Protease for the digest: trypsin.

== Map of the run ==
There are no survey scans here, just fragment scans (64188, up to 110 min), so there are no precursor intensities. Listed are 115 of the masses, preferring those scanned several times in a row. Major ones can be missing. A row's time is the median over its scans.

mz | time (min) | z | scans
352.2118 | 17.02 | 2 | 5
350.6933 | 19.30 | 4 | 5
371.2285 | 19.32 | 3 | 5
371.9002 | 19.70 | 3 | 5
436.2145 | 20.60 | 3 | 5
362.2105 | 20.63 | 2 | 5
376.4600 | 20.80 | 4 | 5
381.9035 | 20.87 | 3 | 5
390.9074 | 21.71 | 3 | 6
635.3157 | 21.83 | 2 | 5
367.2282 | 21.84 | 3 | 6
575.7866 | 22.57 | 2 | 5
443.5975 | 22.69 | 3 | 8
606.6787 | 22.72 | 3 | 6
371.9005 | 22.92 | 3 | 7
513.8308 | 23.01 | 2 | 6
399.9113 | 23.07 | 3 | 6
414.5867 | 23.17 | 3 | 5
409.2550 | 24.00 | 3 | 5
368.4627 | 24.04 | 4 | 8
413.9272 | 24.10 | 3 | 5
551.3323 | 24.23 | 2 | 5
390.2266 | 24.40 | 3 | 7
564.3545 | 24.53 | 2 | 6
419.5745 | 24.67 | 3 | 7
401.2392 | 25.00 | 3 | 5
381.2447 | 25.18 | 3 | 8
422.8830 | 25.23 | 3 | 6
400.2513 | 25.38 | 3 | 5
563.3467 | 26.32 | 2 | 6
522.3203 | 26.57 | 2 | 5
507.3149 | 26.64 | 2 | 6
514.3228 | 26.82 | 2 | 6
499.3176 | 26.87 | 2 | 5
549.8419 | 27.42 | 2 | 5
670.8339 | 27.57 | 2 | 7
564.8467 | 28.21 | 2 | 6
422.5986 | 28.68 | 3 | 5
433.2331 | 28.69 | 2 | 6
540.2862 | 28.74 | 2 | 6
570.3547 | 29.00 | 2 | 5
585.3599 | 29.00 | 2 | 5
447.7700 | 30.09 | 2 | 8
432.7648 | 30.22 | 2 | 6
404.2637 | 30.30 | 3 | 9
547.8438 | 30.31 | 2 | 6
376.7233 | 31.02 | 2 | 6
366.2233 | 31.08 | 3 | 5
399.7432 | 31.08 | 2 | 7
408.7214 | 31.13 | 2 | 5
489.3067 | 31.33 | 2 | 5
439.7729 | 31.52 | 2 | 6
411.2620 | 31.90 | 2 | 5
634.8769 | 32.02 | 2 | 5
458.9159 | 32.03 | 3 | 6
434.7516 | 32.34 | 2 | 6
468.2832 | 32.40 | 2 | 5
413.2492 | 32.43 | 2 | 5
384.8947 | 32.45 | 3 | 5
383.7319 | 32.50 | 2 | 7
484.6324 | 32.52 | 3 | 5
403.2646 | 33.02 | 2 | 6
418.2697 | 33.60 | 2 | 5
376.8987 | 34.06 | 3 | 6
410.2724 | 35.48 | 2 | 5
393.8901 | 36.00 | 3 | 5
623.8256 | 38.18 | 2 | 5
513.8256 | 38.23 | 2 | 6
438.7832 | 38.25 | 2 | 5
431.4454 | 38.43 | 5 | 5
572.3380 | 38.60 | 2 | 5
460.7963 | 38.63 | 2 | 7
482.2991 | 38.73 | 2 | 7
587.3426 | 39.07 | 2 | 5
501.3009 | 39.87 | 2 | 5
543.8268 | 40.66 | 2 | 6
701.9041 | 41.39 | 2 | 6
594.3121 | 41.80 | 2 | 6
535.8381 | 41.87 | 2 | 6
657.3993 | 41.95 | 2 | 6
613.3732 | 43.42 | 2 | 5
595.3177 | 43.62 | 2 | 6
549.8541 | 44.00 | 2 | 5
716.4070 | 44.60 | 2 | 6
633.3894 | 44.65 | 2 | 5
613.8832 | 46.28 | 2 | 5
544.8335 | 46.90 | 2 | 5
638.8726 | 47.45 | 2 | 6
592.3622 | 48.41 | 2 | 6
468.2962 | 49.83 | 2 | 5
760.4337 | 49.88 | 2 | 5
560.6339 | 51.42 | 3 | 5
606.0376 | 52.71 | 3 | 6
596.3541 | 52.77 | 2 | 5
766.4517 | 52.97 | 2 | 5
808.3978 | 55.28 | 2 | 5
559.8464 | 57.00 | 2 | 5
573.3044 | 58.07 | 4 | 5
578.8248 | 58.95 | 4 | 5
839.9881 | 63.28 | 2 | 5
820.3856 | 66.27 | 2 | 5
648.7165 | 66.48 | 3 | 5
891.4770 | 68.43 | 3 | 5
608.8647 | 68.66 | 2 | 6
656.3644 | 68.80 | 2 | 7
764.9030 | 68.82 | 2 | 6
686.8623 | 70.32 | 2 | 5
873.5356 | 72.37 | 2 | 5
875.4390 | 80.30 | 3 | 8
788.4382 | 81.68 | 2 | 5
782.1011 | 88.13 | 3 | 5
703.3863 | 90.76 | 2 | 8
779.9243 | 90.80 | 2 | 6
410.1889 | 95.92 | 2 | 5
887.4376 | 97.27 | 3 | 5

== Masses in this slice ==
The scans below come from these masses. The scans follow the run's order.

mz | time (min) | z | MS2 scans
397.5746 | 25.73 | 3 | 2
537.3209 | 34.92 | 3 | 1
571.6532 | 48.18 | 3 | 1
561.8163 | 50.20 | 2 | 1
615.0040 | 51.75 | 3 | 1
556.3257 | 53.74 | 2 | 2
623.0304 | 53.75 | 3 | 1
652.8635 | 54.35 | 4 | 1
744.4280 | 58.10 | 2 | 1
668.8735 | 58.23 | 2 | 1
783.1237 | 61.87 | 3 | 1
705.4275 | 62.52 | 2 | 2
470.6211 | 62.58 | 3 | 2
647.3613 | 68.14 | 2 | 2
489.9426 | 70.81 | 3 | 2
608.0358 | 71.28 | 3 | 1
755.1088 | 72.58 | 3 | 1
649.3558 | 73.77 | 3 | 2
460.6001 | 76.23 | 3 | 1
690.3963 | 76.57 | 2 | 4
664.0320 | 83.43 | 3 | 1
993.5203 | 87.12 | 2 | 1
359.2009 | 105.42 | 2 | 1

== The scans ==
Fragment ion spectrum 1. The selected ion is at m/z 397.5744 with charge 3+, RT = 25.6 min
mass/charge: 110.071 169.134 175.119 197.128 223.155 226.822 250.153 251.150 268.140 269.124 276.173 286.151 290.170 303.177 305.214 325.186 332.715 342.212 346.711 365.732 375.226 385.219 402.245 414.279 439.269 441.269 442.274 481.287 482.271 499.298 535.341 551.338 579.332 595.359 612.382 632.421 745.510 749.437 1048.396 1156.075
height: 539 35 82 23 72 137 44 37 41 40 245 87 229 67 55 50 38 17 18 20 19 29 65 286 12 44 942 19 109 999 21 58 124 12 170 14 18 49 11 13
Candidate: (tmtpro)-HHLPVQR, almost certain
Ion assignments: y4 (499.298) | b1 (442.274) | immonium H (110.071) | a1 (414.279) | b2²⁺ (290.170) | y5 (612.382) | b2 (579.332) | y4-NH3 (482.271) | y2-NH3 (286.151) | y1 (175.119) | internal HL-CO (223.155) | y2 (303.177) | y3 (402.245) | a2 (551.338) | whole tag (305.214) | internal PVQ (325.186) | y6 (749.437) | y4²⁺ (250.153) | internal HL (251.150) | internal PV-CO (169.134) | y3-NH3 (385.219) | internal PV (197.128) | y6²⁺ (375.226) | y4-H2O (481.287) | b3²⁺ (346.711) | y5-NH3 (595.359)

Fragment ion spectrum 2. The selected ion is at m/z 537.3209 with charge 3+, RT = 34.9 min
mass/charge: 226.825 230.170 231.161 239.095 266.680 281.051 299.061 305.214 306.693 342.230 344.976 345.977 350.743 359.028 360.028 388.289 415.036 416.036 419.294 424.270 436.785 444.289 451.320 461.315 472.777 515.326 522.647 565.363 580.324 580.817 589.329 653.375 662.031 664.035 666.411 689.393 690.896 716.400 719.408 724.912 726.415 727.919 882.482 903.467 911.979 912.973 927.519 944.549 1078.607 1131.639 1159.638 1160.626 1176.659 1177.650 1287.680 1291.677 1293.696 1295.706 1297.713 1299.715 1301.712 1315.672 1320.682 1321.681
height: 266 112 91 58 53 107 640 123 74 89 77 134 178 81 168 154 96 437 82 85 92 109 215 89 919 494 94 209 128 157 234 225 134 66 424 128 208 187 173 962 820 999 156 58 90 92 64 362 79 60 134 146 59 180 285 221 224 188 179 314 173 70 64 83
Candidate: (tmtpro)-RAPVTDTNK(tmtpro), almost certain
Ion assignments: b6²⁺ (472.777) | b2-NH3 (515.326) | y3 (666.411) | b6 (944.549) | y1 (451.320) | y2 (565.363) | y5 (882.482) | b8 (1159.638) | b8²⁺ (580.324) | whole tag (305.214) | b1²⁺ (231.161) | b1 (461.315) | y7 (1078.607) | b3-NH3²⁺ (306.693) | b6-NH3 (927.519) | y8-H2O (1131.639) | b2²⁺ (266.680)

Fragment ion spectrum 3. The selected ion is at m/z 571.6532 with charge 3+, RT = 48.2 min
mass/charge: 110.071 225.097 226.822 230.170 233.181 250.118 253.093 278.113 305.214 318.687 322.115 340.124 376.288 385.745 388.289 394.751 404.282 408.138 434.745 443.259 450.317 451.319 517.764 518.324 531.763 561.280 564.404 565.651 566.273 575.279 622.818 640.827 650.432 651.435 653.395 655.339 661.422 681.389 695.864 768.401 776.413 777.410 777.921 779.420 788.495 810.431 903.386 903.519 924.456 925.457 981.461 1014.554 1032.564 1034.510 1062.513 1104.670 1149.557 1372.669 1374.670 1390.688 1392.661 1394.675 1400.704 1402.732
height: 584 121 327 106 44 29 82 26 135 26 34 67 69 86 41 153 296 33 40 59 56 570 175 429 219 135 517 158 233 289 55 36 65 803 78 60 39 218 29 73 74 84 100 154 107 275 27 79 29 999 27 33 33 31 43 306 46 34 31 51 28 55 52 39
Candidate: (tmtpro)-VNYEDHSLK(tmtpro), almost certain
Ion assignments: b5 (925.457) | y3 (651.435) | immonium H (110.071) | y1 (451.319) | y2 (564.404) | b2 (518.324) | b1 (404.282) | b7²⁺ (575.279) | b4 (810.431) | b7-H2O²⁺ (566.273) | b6²⁺ (531.763) | b3 (681.389) | prec-H2O³⁺ (565.651) | y4²⁺ (394.751) | whole tag (305.214) | internal HS (225.097) | y4 (788.495) | y4-H2O²⁺ (385.745) | internal DH (253.093) | y5 (903.519) | a3 (653.395) | a1 (376.288) | internal DHS (340.124) | y8²⁺ (655.339) | y5-H2O²⁺ (443.259) | b8-H2O²⁺ (622.818) | b7 (1149.557) | b6 (1062.513) | internal DHS-H2O (322.115) | y6-H2O (1014.554) | y6 (1032.564) | internal YED (408.138) | internal NY-CO (250.118) | internal NY (278.113)

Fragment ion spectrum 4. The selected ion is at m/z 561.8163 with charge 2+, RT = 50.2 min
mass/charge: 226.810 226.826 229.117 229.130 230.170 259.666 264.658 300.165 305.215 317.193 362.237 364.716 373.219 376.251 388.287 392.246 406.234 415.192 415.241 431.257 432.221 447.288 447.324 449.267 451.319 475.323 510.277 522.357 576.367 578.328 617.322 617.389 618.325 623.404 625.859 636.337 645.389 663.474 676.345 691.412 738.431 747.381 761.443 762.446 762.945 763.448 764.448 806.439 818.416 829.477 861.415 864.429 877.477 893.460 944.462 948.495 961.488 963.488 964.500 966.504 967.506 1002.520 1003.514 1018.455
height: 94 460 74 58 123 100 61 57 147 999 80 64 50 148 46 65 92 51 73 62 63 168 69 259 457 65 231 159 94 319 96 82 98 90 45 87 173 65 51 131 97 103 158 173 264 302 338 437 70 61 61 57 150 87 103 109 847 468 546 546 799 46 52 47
Candidate: (tmtpro)-AAMLDAAR, almost certain
Ion assignments: y3 (317.193) | b5 (806.439) | b3 (578.328) | b2 (447.288) | b6 (877.477) | b1 (376.251) | whole tag (305.215) | b4 (691.412) | y7 (747.381) | y4 (432.221) | y2-NH3 (229.130) | y3-NH3 (300.165) | y6 (676.345) | y4-NH3 (415.192)

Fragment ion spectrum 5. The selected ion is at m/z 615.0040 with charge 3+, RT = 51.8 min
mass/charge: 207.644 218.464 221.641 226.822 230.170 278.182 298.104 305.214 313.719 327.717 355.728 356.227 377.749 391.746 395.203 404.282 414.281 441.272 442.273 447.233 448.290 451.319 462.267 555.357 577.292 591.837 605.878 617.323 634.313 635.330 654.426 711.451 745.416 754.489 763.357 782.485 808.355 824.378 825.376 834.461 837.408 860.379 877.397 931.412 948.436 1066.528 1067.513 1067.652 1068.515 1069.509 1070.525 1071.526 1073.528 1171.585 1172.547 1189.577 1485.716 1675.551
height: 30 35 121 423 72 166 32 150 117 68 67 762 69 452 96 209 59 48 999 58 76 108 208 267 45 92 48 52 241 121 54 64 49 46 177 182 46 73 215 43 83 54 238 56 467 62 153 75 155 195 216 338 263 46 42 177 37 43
Candidate: (tmtpro)-HIVGAIANEGDISSR, almost certain
Ion assignments: b1 (442.273) | b4²⁺ (356.227) | y9 (948.436) | b5²⁺ (391.746) | b2 (555.357) | y6 (634.313) | y8 (877.397) | y4 (462.267) | b5 (782.485) | y7 (763.357) | y12 (1189.577) | b2²⁺ (278.182) | whole tag (305.214) | b1²⁺ (221.641) | b6²⁺ (448.290) | b3²⁺ (327.717) | b4 (711.451) | a1 (414.281) | y9-NH3 (931.412) | y8-NH3 (860.379) | b3 (654.426) | a5 (754.489) | y5 (577.292) | y12-NH3 (1172.547)

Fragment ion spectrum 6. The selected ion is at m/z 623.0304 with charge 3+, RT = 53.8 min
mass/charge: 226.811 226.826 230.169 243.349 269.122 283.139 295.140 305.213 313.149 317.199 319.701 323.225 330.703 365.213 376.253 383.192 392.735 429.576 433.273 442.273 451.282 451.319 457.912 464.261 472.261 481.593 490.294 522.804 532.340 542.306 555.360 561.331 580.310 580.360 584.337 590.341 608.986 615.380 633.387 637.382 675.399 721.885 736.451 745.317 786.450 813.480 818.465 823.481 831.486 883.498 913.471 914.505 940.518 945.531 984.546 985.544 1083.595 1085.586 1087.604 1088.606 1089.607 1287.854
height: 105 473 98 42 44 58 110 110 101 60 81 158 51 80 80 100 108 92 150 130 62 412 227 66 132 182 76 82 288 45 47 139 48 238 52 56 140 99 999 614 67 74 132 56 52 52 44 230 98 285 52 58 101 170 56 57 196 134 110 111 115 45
Candidate: (tmtpro)-HLTQVTPAGQEIIR, more likely than not
Ion assignments: y8 (883.498) | b1 (442.273) | whole tag (305.213) | b4²⁺ (392.735) | b3-H2O²⁺ (319.701) | y9 isotope (985.544) | y9 (984.546) | y7 (786.450) | b2 (555.360) | y10²⁺ (542.306)

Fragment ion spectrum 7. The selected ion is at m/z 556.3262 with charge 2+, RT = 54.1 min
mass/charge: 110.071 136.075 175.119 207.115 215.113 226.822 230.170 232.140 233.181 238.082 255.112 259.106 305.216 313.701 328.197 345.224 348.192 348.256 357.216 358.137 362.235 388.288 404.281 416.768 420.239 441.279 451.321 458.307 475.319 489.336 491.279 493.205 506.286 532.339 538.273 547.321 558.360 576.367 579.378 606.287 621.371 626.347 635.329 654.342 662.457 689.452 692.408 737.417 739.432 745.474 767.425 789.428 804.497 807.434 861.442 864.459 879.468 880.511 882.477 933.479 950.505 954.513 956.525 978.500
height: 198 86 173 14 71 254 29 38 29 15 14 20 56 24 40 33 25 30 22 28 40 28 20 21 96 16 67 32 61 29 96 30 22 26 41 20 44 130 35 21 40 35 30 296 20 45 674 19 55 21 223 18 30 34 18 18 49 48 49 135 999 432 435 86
Candidate: (tmtpro)-DAYLIGR, almost certain
Ion assignments: y6 (692.408) | b3 (654.342) | b4 (767.425) | y1 (175.119) | b1 (420.239) | b2 (491.279) | immonium Y (136.075) | y2-NH3 (215.113) | whole tag (305.216) | a4 (739.432) | b5 (880.511) | y3-NH3 (328.197) | y5 (621.371) | y2 (232.140) | a3 (626.347) | y3 (345.224) | y4 (458.307) | internal AYL (348.192) | prec-H2O²⁺ (547.321) | y4-NH3 (441.279)

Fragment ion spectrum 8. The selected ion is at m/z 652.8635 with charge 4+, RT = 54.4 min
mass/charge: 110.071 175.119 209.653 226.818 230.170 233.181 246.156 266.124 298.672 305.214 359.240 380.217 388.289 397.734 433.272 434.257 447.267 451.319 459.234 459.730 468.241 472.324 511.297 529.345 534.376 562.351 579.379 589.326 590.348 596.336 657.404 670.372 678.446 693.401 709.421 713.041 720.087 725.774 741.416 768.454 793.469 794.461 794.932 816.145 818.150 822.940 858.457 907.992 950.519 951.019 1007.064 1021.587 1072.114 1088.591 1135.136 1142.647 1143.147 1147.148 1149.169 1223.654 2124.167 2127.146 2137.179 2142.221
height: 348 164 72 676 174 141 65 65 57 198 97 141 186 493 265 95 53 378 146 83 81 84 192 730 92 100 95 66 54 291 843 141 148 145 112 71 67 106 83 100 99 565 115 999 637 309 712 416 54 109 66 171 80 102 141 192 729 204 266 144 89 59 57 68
Candidate: (tmtpro)-QYLDEK(tmtpro)SDGAVHQGIIAR, almost certain
Ion assignments: y6 (657.404) | y5 (529.345) | b10²⁺ (858.457) | y7 (794.461) | y7²⁺ (397.734) | b11²⁺ (907.992) | immonium H (110.071) | b9²⁺ (822.940) | b2 (596.336) | b1 (433.272) | whole tag (305.214) | y10²⁺ (511.297) | y10 (1021.587) | y1 (175.119) | b6²⁺ (693.401) | y12 (1223.654) | b3 (709.421) | y15²⁺ isotope (951.019) | y17²⁺ (1088.591) | internal EK(tmtpro) (562.351) | y3 (359.240) | y4 (472.324) | b14³⁺ (713.041) | y16²⁺ (1007.064) | internal HQ (266.124) | y2 (246.156) | y15²⁺ (950.519) | y8²⁺ (447.267)

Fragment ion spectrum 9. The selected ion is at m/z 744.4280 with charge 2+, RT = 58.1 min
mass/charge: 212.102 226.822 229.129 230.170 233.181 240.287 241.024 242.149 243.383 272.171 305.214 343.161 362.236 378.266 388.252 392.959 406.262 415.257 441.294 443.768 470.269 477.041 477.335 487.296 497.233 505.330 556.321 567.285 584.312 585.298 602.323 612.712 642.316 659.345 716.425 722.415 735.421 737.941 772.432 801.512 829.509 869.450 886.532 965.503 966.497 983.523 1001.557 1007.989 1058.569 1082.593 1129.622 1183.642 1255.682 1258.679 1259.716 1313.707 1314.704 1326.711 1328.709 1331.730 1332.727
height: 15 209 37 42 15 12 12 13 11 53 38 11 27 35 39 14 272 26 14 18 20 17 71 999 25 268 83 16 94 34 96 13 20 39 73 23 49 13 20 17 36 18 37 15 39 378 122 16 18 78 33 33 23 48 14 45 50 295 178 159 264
Candidate: (tmtpro)-TVPNLGN(deam)GALAR, almost certain
Ion assignments: y5 (487.296) | y10 (983.523) | b1 (406.262) | b2 (505.330) | b7 (1001.557) | y6 (602.323) | y11 (1082.593) | b4 (716.425) | a2 (477.335) | prec-H2O²⁺ (735.421) | y7 (659.345) | y10-NH3 (966.497) | whole tag (305.214) | y2-NH3 (229.129) | b6 (886.532) | b5 (829.509) | a1 (378.266) | y6-NH3 (585.298) | b9 (1129.622) | internal PNLGN(deam) (497.233) | y5-NH3 (470.269) | y7-NH3 (642.316) | y8 (772.432) | b8 (1058.569) | y9-NH3 (869.450) | a5 (801.512) | internal PN (212.102) | internal GAL (242.149) | internal LGN(deam)G (343.161)

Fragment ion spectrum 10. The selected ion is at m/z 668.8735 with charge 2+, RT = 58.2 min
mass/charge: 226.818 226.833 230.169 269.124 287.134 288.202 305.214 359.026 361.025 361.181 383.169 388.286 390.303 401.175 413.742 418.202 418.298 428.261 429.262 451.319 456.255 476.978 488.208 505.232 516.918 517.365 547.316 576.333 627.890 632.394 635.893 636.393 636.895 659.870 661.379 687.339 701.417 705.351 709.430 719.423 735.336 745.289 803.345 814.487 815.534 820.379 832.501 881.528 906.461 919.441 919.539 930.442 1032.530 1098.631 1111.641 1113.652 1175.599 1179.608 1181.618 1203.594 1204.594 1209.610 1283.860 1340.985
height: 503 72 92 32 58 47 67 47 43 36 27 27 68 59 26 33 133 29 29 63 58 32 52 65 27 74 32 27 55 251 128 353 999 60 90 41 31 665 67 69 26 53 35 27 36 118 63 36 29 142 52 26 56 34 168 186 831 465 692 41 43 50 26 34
Candidate: (tmtpro)-LVDSLSGGER, almost certain
Ion assignments: y7 (705.351) | b3 (632.394) | y9 (919.441) | b1 (418.298) | y8 (820.379) | b2 (517.365) | b4 (719.423) | a1 (390.303) | whole tag (305.214) | y5 (505.232) | b5 (832.501) | prec-H2O²⁺ (659.870) | y4-NH3 (401.175) | y2-NH3 (287.134) | b6 (919.539) | y5-NH3 (488.208) | y7-H2O (687.339) | y3 (361.181) | y8-NH3 (803.345) | y4 (418.202) | b4-H2O (701.417) | b5-H2O (814.487)

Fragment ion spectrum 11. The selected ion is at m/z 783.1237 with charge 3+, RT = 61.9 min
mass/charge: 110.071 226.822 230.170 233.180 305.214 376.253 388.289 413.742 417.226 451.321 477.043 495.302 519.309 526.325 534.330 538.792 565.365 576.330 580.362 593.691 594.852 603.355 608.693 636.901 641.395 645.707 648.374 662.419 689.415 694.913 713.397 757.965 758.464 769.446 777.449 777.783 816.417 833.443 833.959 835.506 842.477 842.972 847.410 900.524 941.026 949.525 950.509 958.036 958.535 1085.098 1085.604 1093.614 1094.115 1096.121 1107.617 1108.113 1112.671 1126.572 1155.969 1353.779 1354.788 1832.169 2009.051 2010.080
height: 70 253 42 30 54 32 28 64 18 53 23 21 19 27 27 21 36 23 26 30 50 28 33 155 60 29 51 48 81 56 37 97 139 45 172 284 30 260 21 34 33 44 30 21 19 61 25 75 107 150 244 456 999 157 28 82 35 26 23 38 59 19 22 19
Candidate: (tmtpro)-ARGEDIEPLRLEVNK(tmtpro), highly likely
Ion assignments: prec-NH3³⁺ isotope (777.783) | b5 (833.443) | prec-NH3³⁺ (777.449) | y8²⁺ (636.901) | y10²⁺ isotope (758.464) | y10²⁺ (757.965) | whole tag (305.214) | y1 (451.321) | b11-NH3²⁺ (769.446) | b12²⁺ isotope (842.972) | y2 (565.365) | b12²⁺ (842.477) | b1 (376.253) | b5-NH3 (816.417) | b12-NH3²⁺ (833.959) | b5²⁺ (417.226)

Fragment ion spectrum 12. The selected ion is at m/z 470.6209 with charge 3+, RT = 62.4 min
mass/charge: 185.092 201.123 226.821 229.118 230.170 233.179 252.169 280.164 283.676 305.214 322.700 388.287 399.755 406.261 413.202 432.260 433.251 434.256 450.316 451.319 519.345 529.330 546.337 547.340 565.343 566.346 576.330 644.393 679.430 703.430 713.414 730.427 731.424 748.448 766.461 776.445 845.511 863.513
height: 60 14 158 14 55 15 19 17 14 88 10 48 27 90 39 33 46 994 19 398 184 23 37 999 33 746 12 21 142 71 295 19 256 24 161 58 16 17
Candidate: (tmtpro)-EIPSLDK(tmtpro), almost certain
Ion assignments: b2 (547.340) | b1 (434.256) | y2 (566.346) | y1 (451.319) | b4-H2O (713.414) | b4 (731.424) | a2 (519.345) | y4 (766.461) | y3 (679.430) | a1 (406.261) | whole tag (305.214) | a4 (703.430) | internal PS (185.092) | internal PSLD (413.202) | y5²⁺ (432.260) | y4-H2O (748.448) | b2-H2O (529.330) | b3 (644.393) | y5 (863.513) | y5-H2O (845.511) | internal LD (229.118) | internal SL (201.123) | y2²⁺ (283.676)

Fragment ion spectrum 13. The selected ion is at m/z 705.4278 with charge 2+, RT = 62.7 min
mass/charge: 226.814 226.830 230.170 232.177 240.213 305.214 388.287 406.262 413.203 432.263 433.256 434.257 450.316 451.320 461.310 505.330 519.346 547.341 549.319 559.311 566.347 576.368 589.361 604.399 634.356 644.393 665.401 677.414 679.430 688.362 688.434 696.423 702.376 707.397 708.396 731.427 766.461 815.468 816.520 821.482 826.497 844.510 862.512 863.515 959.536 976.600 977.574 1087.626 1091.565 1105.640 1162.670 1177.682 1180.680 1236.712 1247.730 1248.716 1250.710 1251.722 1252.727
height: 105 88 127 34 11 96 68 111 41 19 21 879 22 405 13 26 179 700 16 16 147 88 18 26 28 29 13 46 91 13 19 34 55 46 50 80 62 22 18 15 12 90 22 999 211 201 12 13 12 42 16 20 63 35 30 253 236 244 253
Same neutral mass as scan 12, in a different charge state and at about the same time. The peaks in common include scan 12's b3, b4, y1, y2, y3, y4, y5 and y5²⁺.
Candidate: (tmtpro)-EIPSLDK(tmtpro), almost certain
Ion assignments: y5 (863.515) | b1 (434.257) | b2 (547.341) | y1 (451.320) | b6 (959.536) | y6 (976.600) | a2 (519.346) | y2 (566.347) | a1 (406.262) | whole tag (305.214) | y3 (679.430) | b5 (844.510) | b4 (731.427) | y4 (766.461) | internal PSLD (413.203) | prec-H2O²⁺ (696.423) | b3 (644.393) | y5²⁺ (432.263) | a5 (816.520) | y2-NH3 (549.319) | b5-H2O (826.497)

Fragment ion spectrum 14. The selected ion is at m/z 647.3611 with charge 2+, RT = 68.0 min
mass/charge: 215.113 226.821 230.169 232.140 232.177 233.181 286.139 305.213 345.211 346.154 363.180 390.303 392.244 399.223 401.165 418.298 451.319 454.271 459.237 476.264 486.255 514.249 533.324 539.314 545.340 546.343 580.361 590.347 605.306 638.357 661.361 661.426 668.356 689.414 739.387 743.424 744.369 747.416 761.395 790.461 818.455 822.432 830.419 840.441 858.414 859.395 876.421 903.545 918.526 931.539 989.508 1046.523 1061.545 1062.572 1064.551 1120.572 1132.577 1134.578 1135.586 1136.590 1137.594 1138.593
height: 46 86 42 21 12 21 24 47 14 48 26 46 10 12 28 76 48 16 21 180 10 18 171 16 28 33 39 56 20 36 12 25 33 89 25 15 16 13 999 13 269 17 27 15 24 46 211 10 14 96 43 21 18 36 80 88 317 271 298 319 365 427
Candidate: (tmtpro)-LN(deam)GVELMGR, almost certain
Ion assignments: y7 (761.395) | b5 (818.455) | y8 (876.421) | y4 (476.264) | b2 (533.324) | b6 (931.539) | b4 (689.414) | b1 (418.298) | b3 (590.347) | y3-NH3 (346.154) | whole tag (305.213) | a1 (390.303) | y8-NH3 (859.395) | y2-NH3 (215.113) | prec-H2O²⁺ (638.357) | b7 (1062.572) | internal N(deam)GVE (401.165) | y3 (363.180) | y8-H2O (858.414) | internal GVE (286.139) | y2 (232.140) | y4-NH3 (459.237) | y5 (605.306) | y7-NH3 (744.369) | a5 (790.461) | internal GVEL (399.223) | a6 (903.545)

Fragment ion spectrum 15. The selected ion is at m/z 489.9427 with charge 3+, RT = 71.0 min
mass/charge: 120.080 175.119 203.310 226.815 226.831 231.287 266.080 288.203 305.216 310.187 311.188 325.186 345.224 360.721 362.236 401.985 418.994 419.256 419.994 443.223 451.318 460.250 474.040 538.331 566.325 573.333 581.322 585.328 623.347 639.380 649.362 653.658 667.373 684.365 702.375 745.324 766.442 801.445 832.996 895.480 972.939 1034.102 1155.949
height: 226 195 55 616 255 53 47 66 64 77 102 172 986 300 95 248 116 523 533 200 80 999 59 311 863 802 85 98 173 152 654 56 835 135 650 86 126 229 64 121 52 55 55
Candidate: (tmtpro)-GGFTVELN(deam)GIR, almost certain
Ion assignments: y4 (460.250) | y3 (345.224) | b3 (566.325) | b4 (667.373) | y5 (573.333) | b4-H2O (649.362) | y6 (702.375) | b2 (419.256) | a3 (538.331) | y7 (801.445) | immonium F (120.080) | y4-NH3 (443.223) | y1 (175.119) | a4 (639.380) | y6-H2O (684.365) | b5 (766.442) | b6 (895.480) | b1 (362.236) | y2 (288.203) | whole tag (305.216)

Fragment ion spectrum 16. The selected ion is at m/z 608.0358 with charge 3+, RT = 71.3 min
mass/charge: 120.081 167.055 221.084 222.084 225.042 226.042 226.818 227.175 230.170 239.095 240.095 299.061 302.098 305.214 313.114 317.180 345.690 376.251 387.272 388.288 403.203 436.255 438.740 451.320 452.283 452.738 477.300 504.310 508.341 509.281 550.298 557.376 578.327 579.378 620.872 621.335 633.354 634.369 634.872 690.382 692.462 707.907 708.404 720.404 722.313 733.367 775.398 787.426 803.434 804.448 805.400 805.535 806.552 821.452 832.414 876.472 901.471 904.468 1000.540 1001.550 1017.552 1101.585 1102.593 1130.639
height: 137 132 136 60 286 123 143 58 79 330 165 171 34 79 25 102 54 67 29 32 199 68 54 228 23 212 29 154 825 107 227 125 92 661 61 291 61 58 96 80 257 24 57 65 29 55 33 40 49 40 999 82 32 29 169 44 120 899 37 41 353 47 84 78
Candidate: (tmtpro)-AQEGDVILIAGK(tmtpro), almost certain
Ion assignments: b5 (805.400) | b6 (904.468) | y2 (508.341) | y3 (579.378) | b7 (1017.552) | y4 (692.462) | y1 (451.320) | b2 (504.310) | whole tag (305.214) | b8 (1130.639) | b1 (376.251) | b3 (633.354) | internal IL (227.175) | a6 (876.472) | internal EGD (302.098)
Likely interfering peptide: (tmtpro)-MNAVTVNDDGLVLR [z=3] - y3 (387.272) | b2 (550.298) | y5 (557.376) | b3 (621.335) | b4 (720.404) | y7 (787.426) | b5 (821.452) | y8 (901.471) | y9 (1000.540) | y10 (1101.585)

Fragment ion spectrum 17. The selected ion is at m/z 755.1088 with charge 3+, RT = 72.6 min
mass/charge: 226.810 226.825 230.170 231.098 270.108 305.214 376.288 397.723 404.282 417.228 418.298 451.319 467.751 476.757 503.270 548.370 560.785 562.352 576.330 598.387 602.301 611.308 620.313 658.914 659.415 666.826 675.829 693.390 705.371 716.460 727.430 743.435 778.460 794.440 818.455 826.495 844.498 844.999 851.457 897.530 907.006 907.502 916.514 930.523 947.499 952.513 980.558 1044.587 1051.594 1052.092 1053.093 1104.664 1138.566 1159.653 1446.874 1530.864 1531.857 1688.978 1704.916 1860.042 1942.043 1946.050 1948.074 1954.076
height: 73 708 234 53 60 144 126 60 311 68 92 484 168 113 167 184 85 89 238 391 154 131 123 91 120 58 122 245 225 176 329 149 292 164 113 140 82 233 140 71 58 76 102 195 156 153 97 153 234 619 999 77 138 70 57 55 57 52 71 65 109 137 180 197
Candidate: (tmtpro)-VGDEIEIVGIRPTQ(deam)K(tmtpro), highly likely
Ion assignments: y1 (451.319) | b1 (404.282) | y4 (778.460) | b3 (576.330) | b4 (705.371) | y14²⁺ (930.523) | b6 (947.499) | b11²⁺ (743.435) | whole tag (305.214) | a1 (376.288) | y9²⁺ isotope (659.415) | b5 (818.455) | y9²⁺ (658.914) | y2-H2O (562.352) | y12²⁺ (844.498) | y7 (1104.664) | b14²⁺ isotope (907.502) | b8 (1159.653) | y14 (1860.042) | b14²⁺ (907.006)

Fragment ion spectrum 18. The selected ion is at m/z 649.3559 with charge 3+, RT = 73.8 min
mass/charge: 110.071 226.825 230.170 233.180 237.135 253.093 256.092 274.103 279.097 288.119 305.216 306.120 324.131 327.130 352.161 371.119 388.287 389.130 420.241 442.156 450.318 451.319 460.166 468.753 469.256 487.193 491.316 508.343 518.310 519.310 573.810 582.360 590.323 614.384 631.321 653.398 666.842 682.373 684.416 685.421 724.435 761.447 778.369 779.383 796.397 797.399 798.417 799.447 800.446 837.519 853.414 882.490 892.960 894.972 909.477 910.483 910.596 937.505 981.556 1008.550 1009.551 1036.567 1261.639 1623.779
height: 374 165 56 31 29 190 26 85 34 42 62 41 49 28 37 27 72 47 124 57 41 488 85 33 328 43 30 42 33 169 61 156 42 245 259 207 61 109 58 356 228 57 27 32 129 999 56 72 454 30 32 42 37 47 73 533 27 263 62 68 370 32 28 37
Candidate: (tmtpro)-DVYDLVHDAYK(tmtpro), almost certain
Ion assignments: b4 (797.399) | b5 (910.483) | y1 (451.319) | y4 (800.446) | immonium H (110.071) | b6 (1009.551) | y3 (685.421) | y5²⁺ (469.256) | y5 (937.505) | b8²⁺ (631.321) | y2 (614.384) | internal HD (253.093) | b2 (519.310) | b1 (420.241) | b3 (682.373) | whole tag (305.216) | a6 (981.556) | b9²⁺ (666.842) | b7²⁺ (573.810) | internal HDA (324.131) | internal HDAY (487.193) | a5 (882.490) | internal VHD (352.161) | internal YD (279.097) | b4-H2O (779.383) | y6 (1036.567) | a2 (491.316) | internal VH (237.135) | b8 (1261.639)

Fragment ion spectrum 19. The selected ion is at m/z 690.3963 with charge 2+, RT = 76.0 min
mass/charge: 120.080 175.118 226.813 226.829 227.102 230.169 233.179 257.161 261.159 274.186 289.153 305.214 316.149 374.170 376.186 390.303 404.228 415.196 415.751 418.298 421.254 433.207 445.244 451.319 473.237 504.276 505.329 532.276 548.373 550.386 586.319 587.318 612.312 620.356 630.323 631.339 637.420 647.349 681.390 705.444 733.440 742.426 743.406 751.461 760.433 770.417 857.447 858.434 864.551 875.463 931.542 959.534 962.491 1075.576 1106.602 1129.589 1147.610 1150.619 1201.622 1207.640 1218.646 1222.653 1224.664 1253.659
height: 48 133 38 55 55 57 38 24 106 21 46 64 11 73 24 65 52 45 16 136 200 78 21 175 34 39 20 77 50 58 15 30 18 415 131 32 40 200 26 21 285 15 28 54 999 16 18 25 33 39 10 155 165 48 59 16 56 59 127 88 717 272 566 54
Candidate: (tmtpro)-ISDIPEFVR, almost certain
Ion assignments: y6 (760.433) | b3 (620.356) | b4 (733.440) | y3 (421.254) | y5 (647.349) | y8 (962.491) | b6 (959.534) | b1 (418.298) | y1 (175.118) | y5-NH3 (630.323) | internal PEF (374.170) | a1 (390.303) | whole tag (305.214) | b7 (1106.602) | internal PE (227.102) | y3-NH3 (404.228) | immonium F (120.080) | y7 (875.463) | y8-NH3²⁺ (473.237) | y6-NH3 (743.406) | prec-H2O²⁺ (681.390) | y7-NH3 (858.434) | y2-NH3 (257.161) | internal EFV (376.186) | y2 (274.186) | a4 (705.444) | b2 (505.329) | y7-H2O (857.447) | y6-H2O (742.426) | internal SDI (316.149) | a6 (931.542)

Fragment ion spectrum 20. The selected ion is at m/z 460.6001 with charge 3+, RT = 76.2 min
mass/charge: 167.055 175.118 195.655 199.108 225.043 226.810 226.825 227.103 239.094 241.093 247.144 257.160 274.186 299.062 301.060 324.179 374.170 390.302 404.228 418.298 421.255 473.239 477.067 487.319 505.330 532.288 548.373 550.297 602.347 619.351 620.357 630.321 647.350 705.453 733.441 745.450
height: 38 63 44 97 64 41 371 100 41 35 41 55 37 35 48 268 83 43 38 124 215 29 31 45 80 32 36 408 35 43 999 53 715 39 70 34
Same neutral mass as scan 19, in a different charge state and at about the same time. Recurring here: scan 19's b1, b2, b3, b4, y1, y2, y3 and y5.
Candidate: (tmtpro)-ISDIPEFVR, almost certain
Ion assignments: b3 (620.357) | y5 (647.350) | y4 (550.297) | y5²⁺ (324.179) | y3 (421.255) | b1 (418.298) | internal PE (227.103) | internal PE-CO (199.108) | internal PEF (374.170) | b2 (505.330) | b4 (733.441) | y1 (175.118) | y2-NH3 (257.160) | y5-NH3 (630.321) | b2-H2O (487.319) | a1 (390.302) | internal FV (247.144) | y3-NH3 (404.228) | y2 (274.186) | b3-H2O (602.347) | y4-H2O (532.288) | y8-NH3²⁺ (473.239)

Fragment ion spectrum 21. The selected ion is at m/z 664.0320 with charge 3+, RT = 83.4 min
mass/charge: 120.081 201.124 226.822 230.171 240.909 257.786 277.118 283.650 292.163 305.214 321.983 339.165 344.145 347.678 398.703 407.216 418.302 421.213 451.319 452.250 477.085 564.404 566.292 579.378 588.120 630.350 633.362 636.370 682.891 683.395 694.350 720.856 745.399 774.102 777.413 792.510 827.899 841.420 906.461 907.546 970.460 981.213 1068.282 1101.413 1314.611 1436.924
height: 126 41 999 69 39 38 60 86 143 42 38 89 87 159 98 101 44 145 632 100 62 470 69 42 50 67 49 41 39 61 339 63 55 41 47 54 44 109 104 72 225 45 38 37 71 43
Candidate: (tmtpro)-M(ox)NQFEIDDLLK(tmtpro), almost certain
Ion assignments: y1 (451.319) | y2 (564.404) | b3 (694.350) | b5 (970.460) | immonium F (120.081) | b4 (841.420) | b5-CH4SO (906.461) | b1 (452.250) | internal IDD (344.145) | y5 (907.546) | b2 (566.292) | b3-CH4SO (630.350) | internal FE (277.118) | y4 (792.510) | whole tag (305.214)

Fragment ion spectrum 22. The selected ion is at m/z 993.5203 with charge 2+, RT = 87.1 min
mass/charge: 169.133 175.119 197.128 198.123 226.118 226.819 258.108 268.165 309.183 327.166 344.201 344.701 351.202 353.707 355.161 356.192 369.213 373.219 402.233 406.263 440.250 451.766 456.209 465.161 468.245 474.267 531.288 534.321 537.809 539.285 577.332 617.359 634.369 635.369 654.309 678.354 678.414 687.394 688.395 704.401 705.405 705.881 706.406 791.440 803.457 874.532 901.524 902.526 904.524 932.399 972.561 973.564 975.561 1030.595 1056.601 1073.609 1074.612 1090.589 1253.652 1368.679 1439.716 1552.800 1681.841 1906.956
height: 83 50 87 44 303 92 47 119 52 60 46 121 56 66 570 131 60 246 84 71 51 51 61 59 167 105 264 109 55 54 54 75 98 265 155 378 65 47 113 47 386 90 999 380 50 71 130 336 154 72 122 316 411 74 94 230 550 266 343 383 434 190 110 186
Candidate: (tmtpro)-ELADYDAIIFGTPTR, highly likely
Ion assignments: y13 (1439.716) | y9 (975.561) | y12 (1368.679) | y7 (791.440) | y6 (678.354) | y11 (1253.652) | y10 (1090.589) | y5 (531.288) | y3 (373.219) | y14 (1552.800) | y8 (904.524) | y3-NH3 (356.192) | y4 (474.267) | a1 (406.263) | internal ADYD (465.161) | y1 (175.119)

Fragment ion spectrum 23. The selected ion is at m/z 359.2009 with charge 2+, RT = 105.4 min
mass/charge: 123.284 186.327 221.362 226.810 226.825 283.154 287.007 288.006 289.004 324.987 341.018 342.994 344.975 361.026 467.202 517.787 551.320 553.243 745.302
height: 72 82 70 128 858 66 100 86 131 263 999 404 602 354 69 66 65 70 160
Candidate: no peptide assigned

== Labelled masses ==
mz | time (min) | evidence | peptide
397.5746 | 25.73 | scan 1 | (tmtpro)-HHLPVQR
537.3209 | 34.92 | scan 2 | (tmtpro)-RAPVTDTNK(tmtpro)
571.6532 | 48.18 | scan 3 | (tmtpro)-VNYEDHSLK(tmtpro)
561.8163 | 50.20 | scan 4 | (tmtpro)-AAMLDAAR
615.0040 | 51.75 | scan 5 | (tmtpro)-HIVGAIANEGDISSR
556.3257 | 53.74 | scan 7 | (tmtpro)-DAYLIGR
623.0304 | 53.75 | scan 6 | (tmtpro)-HLTQVTPAGQEIIR (uncertain)
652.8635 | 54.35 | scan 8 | (tmtpro)-QYLDEK(tmtpro)SDGAVHQGIIAR
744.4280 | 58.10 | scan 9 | (tmtpro)-TVPNLGN(deam)GALAR
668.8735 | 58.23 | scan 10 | (tmtpro)-LVDSLSGGER
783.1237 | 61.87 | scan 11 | (tmtpro)-ARGEDIEPLRLEVNK(tmtpro)
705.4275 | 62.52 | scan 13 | (tmtpro)-EIPSLDK(tmtpro)
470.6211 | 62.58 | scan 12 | (tmtpro)-EIPSLDK(tmtpro)
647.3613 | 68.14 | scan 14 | (tmtpro)-LN(deam)GVELMGR
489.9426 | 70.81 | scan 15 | (tmtpro)-GGFTVELN(deam)GIR
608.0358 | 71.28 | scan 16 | (tmtpro)-AQEGDVILIAGK(tmtpro)
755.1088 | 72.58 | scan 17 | (tmtpro)-VGDEIEIVGIRPTQ(deam)K(tmtpro)
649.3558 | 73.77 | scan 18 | (tmtpro)-DVYDLVHDAYK(tmtpro)
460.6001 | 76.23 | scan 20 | (tmtpro)-ISDIPEFVR
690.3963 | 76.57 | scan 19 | (tmtpro)-ISDIPEFVR
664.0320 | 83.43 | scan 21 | (tmtpro)-M(ox)NQFEIDDLLK(tmtpro)
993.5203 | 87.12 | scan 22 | (tmtpro)-ELADYDAIIFGTPTR
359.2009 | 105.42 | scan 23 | not assigned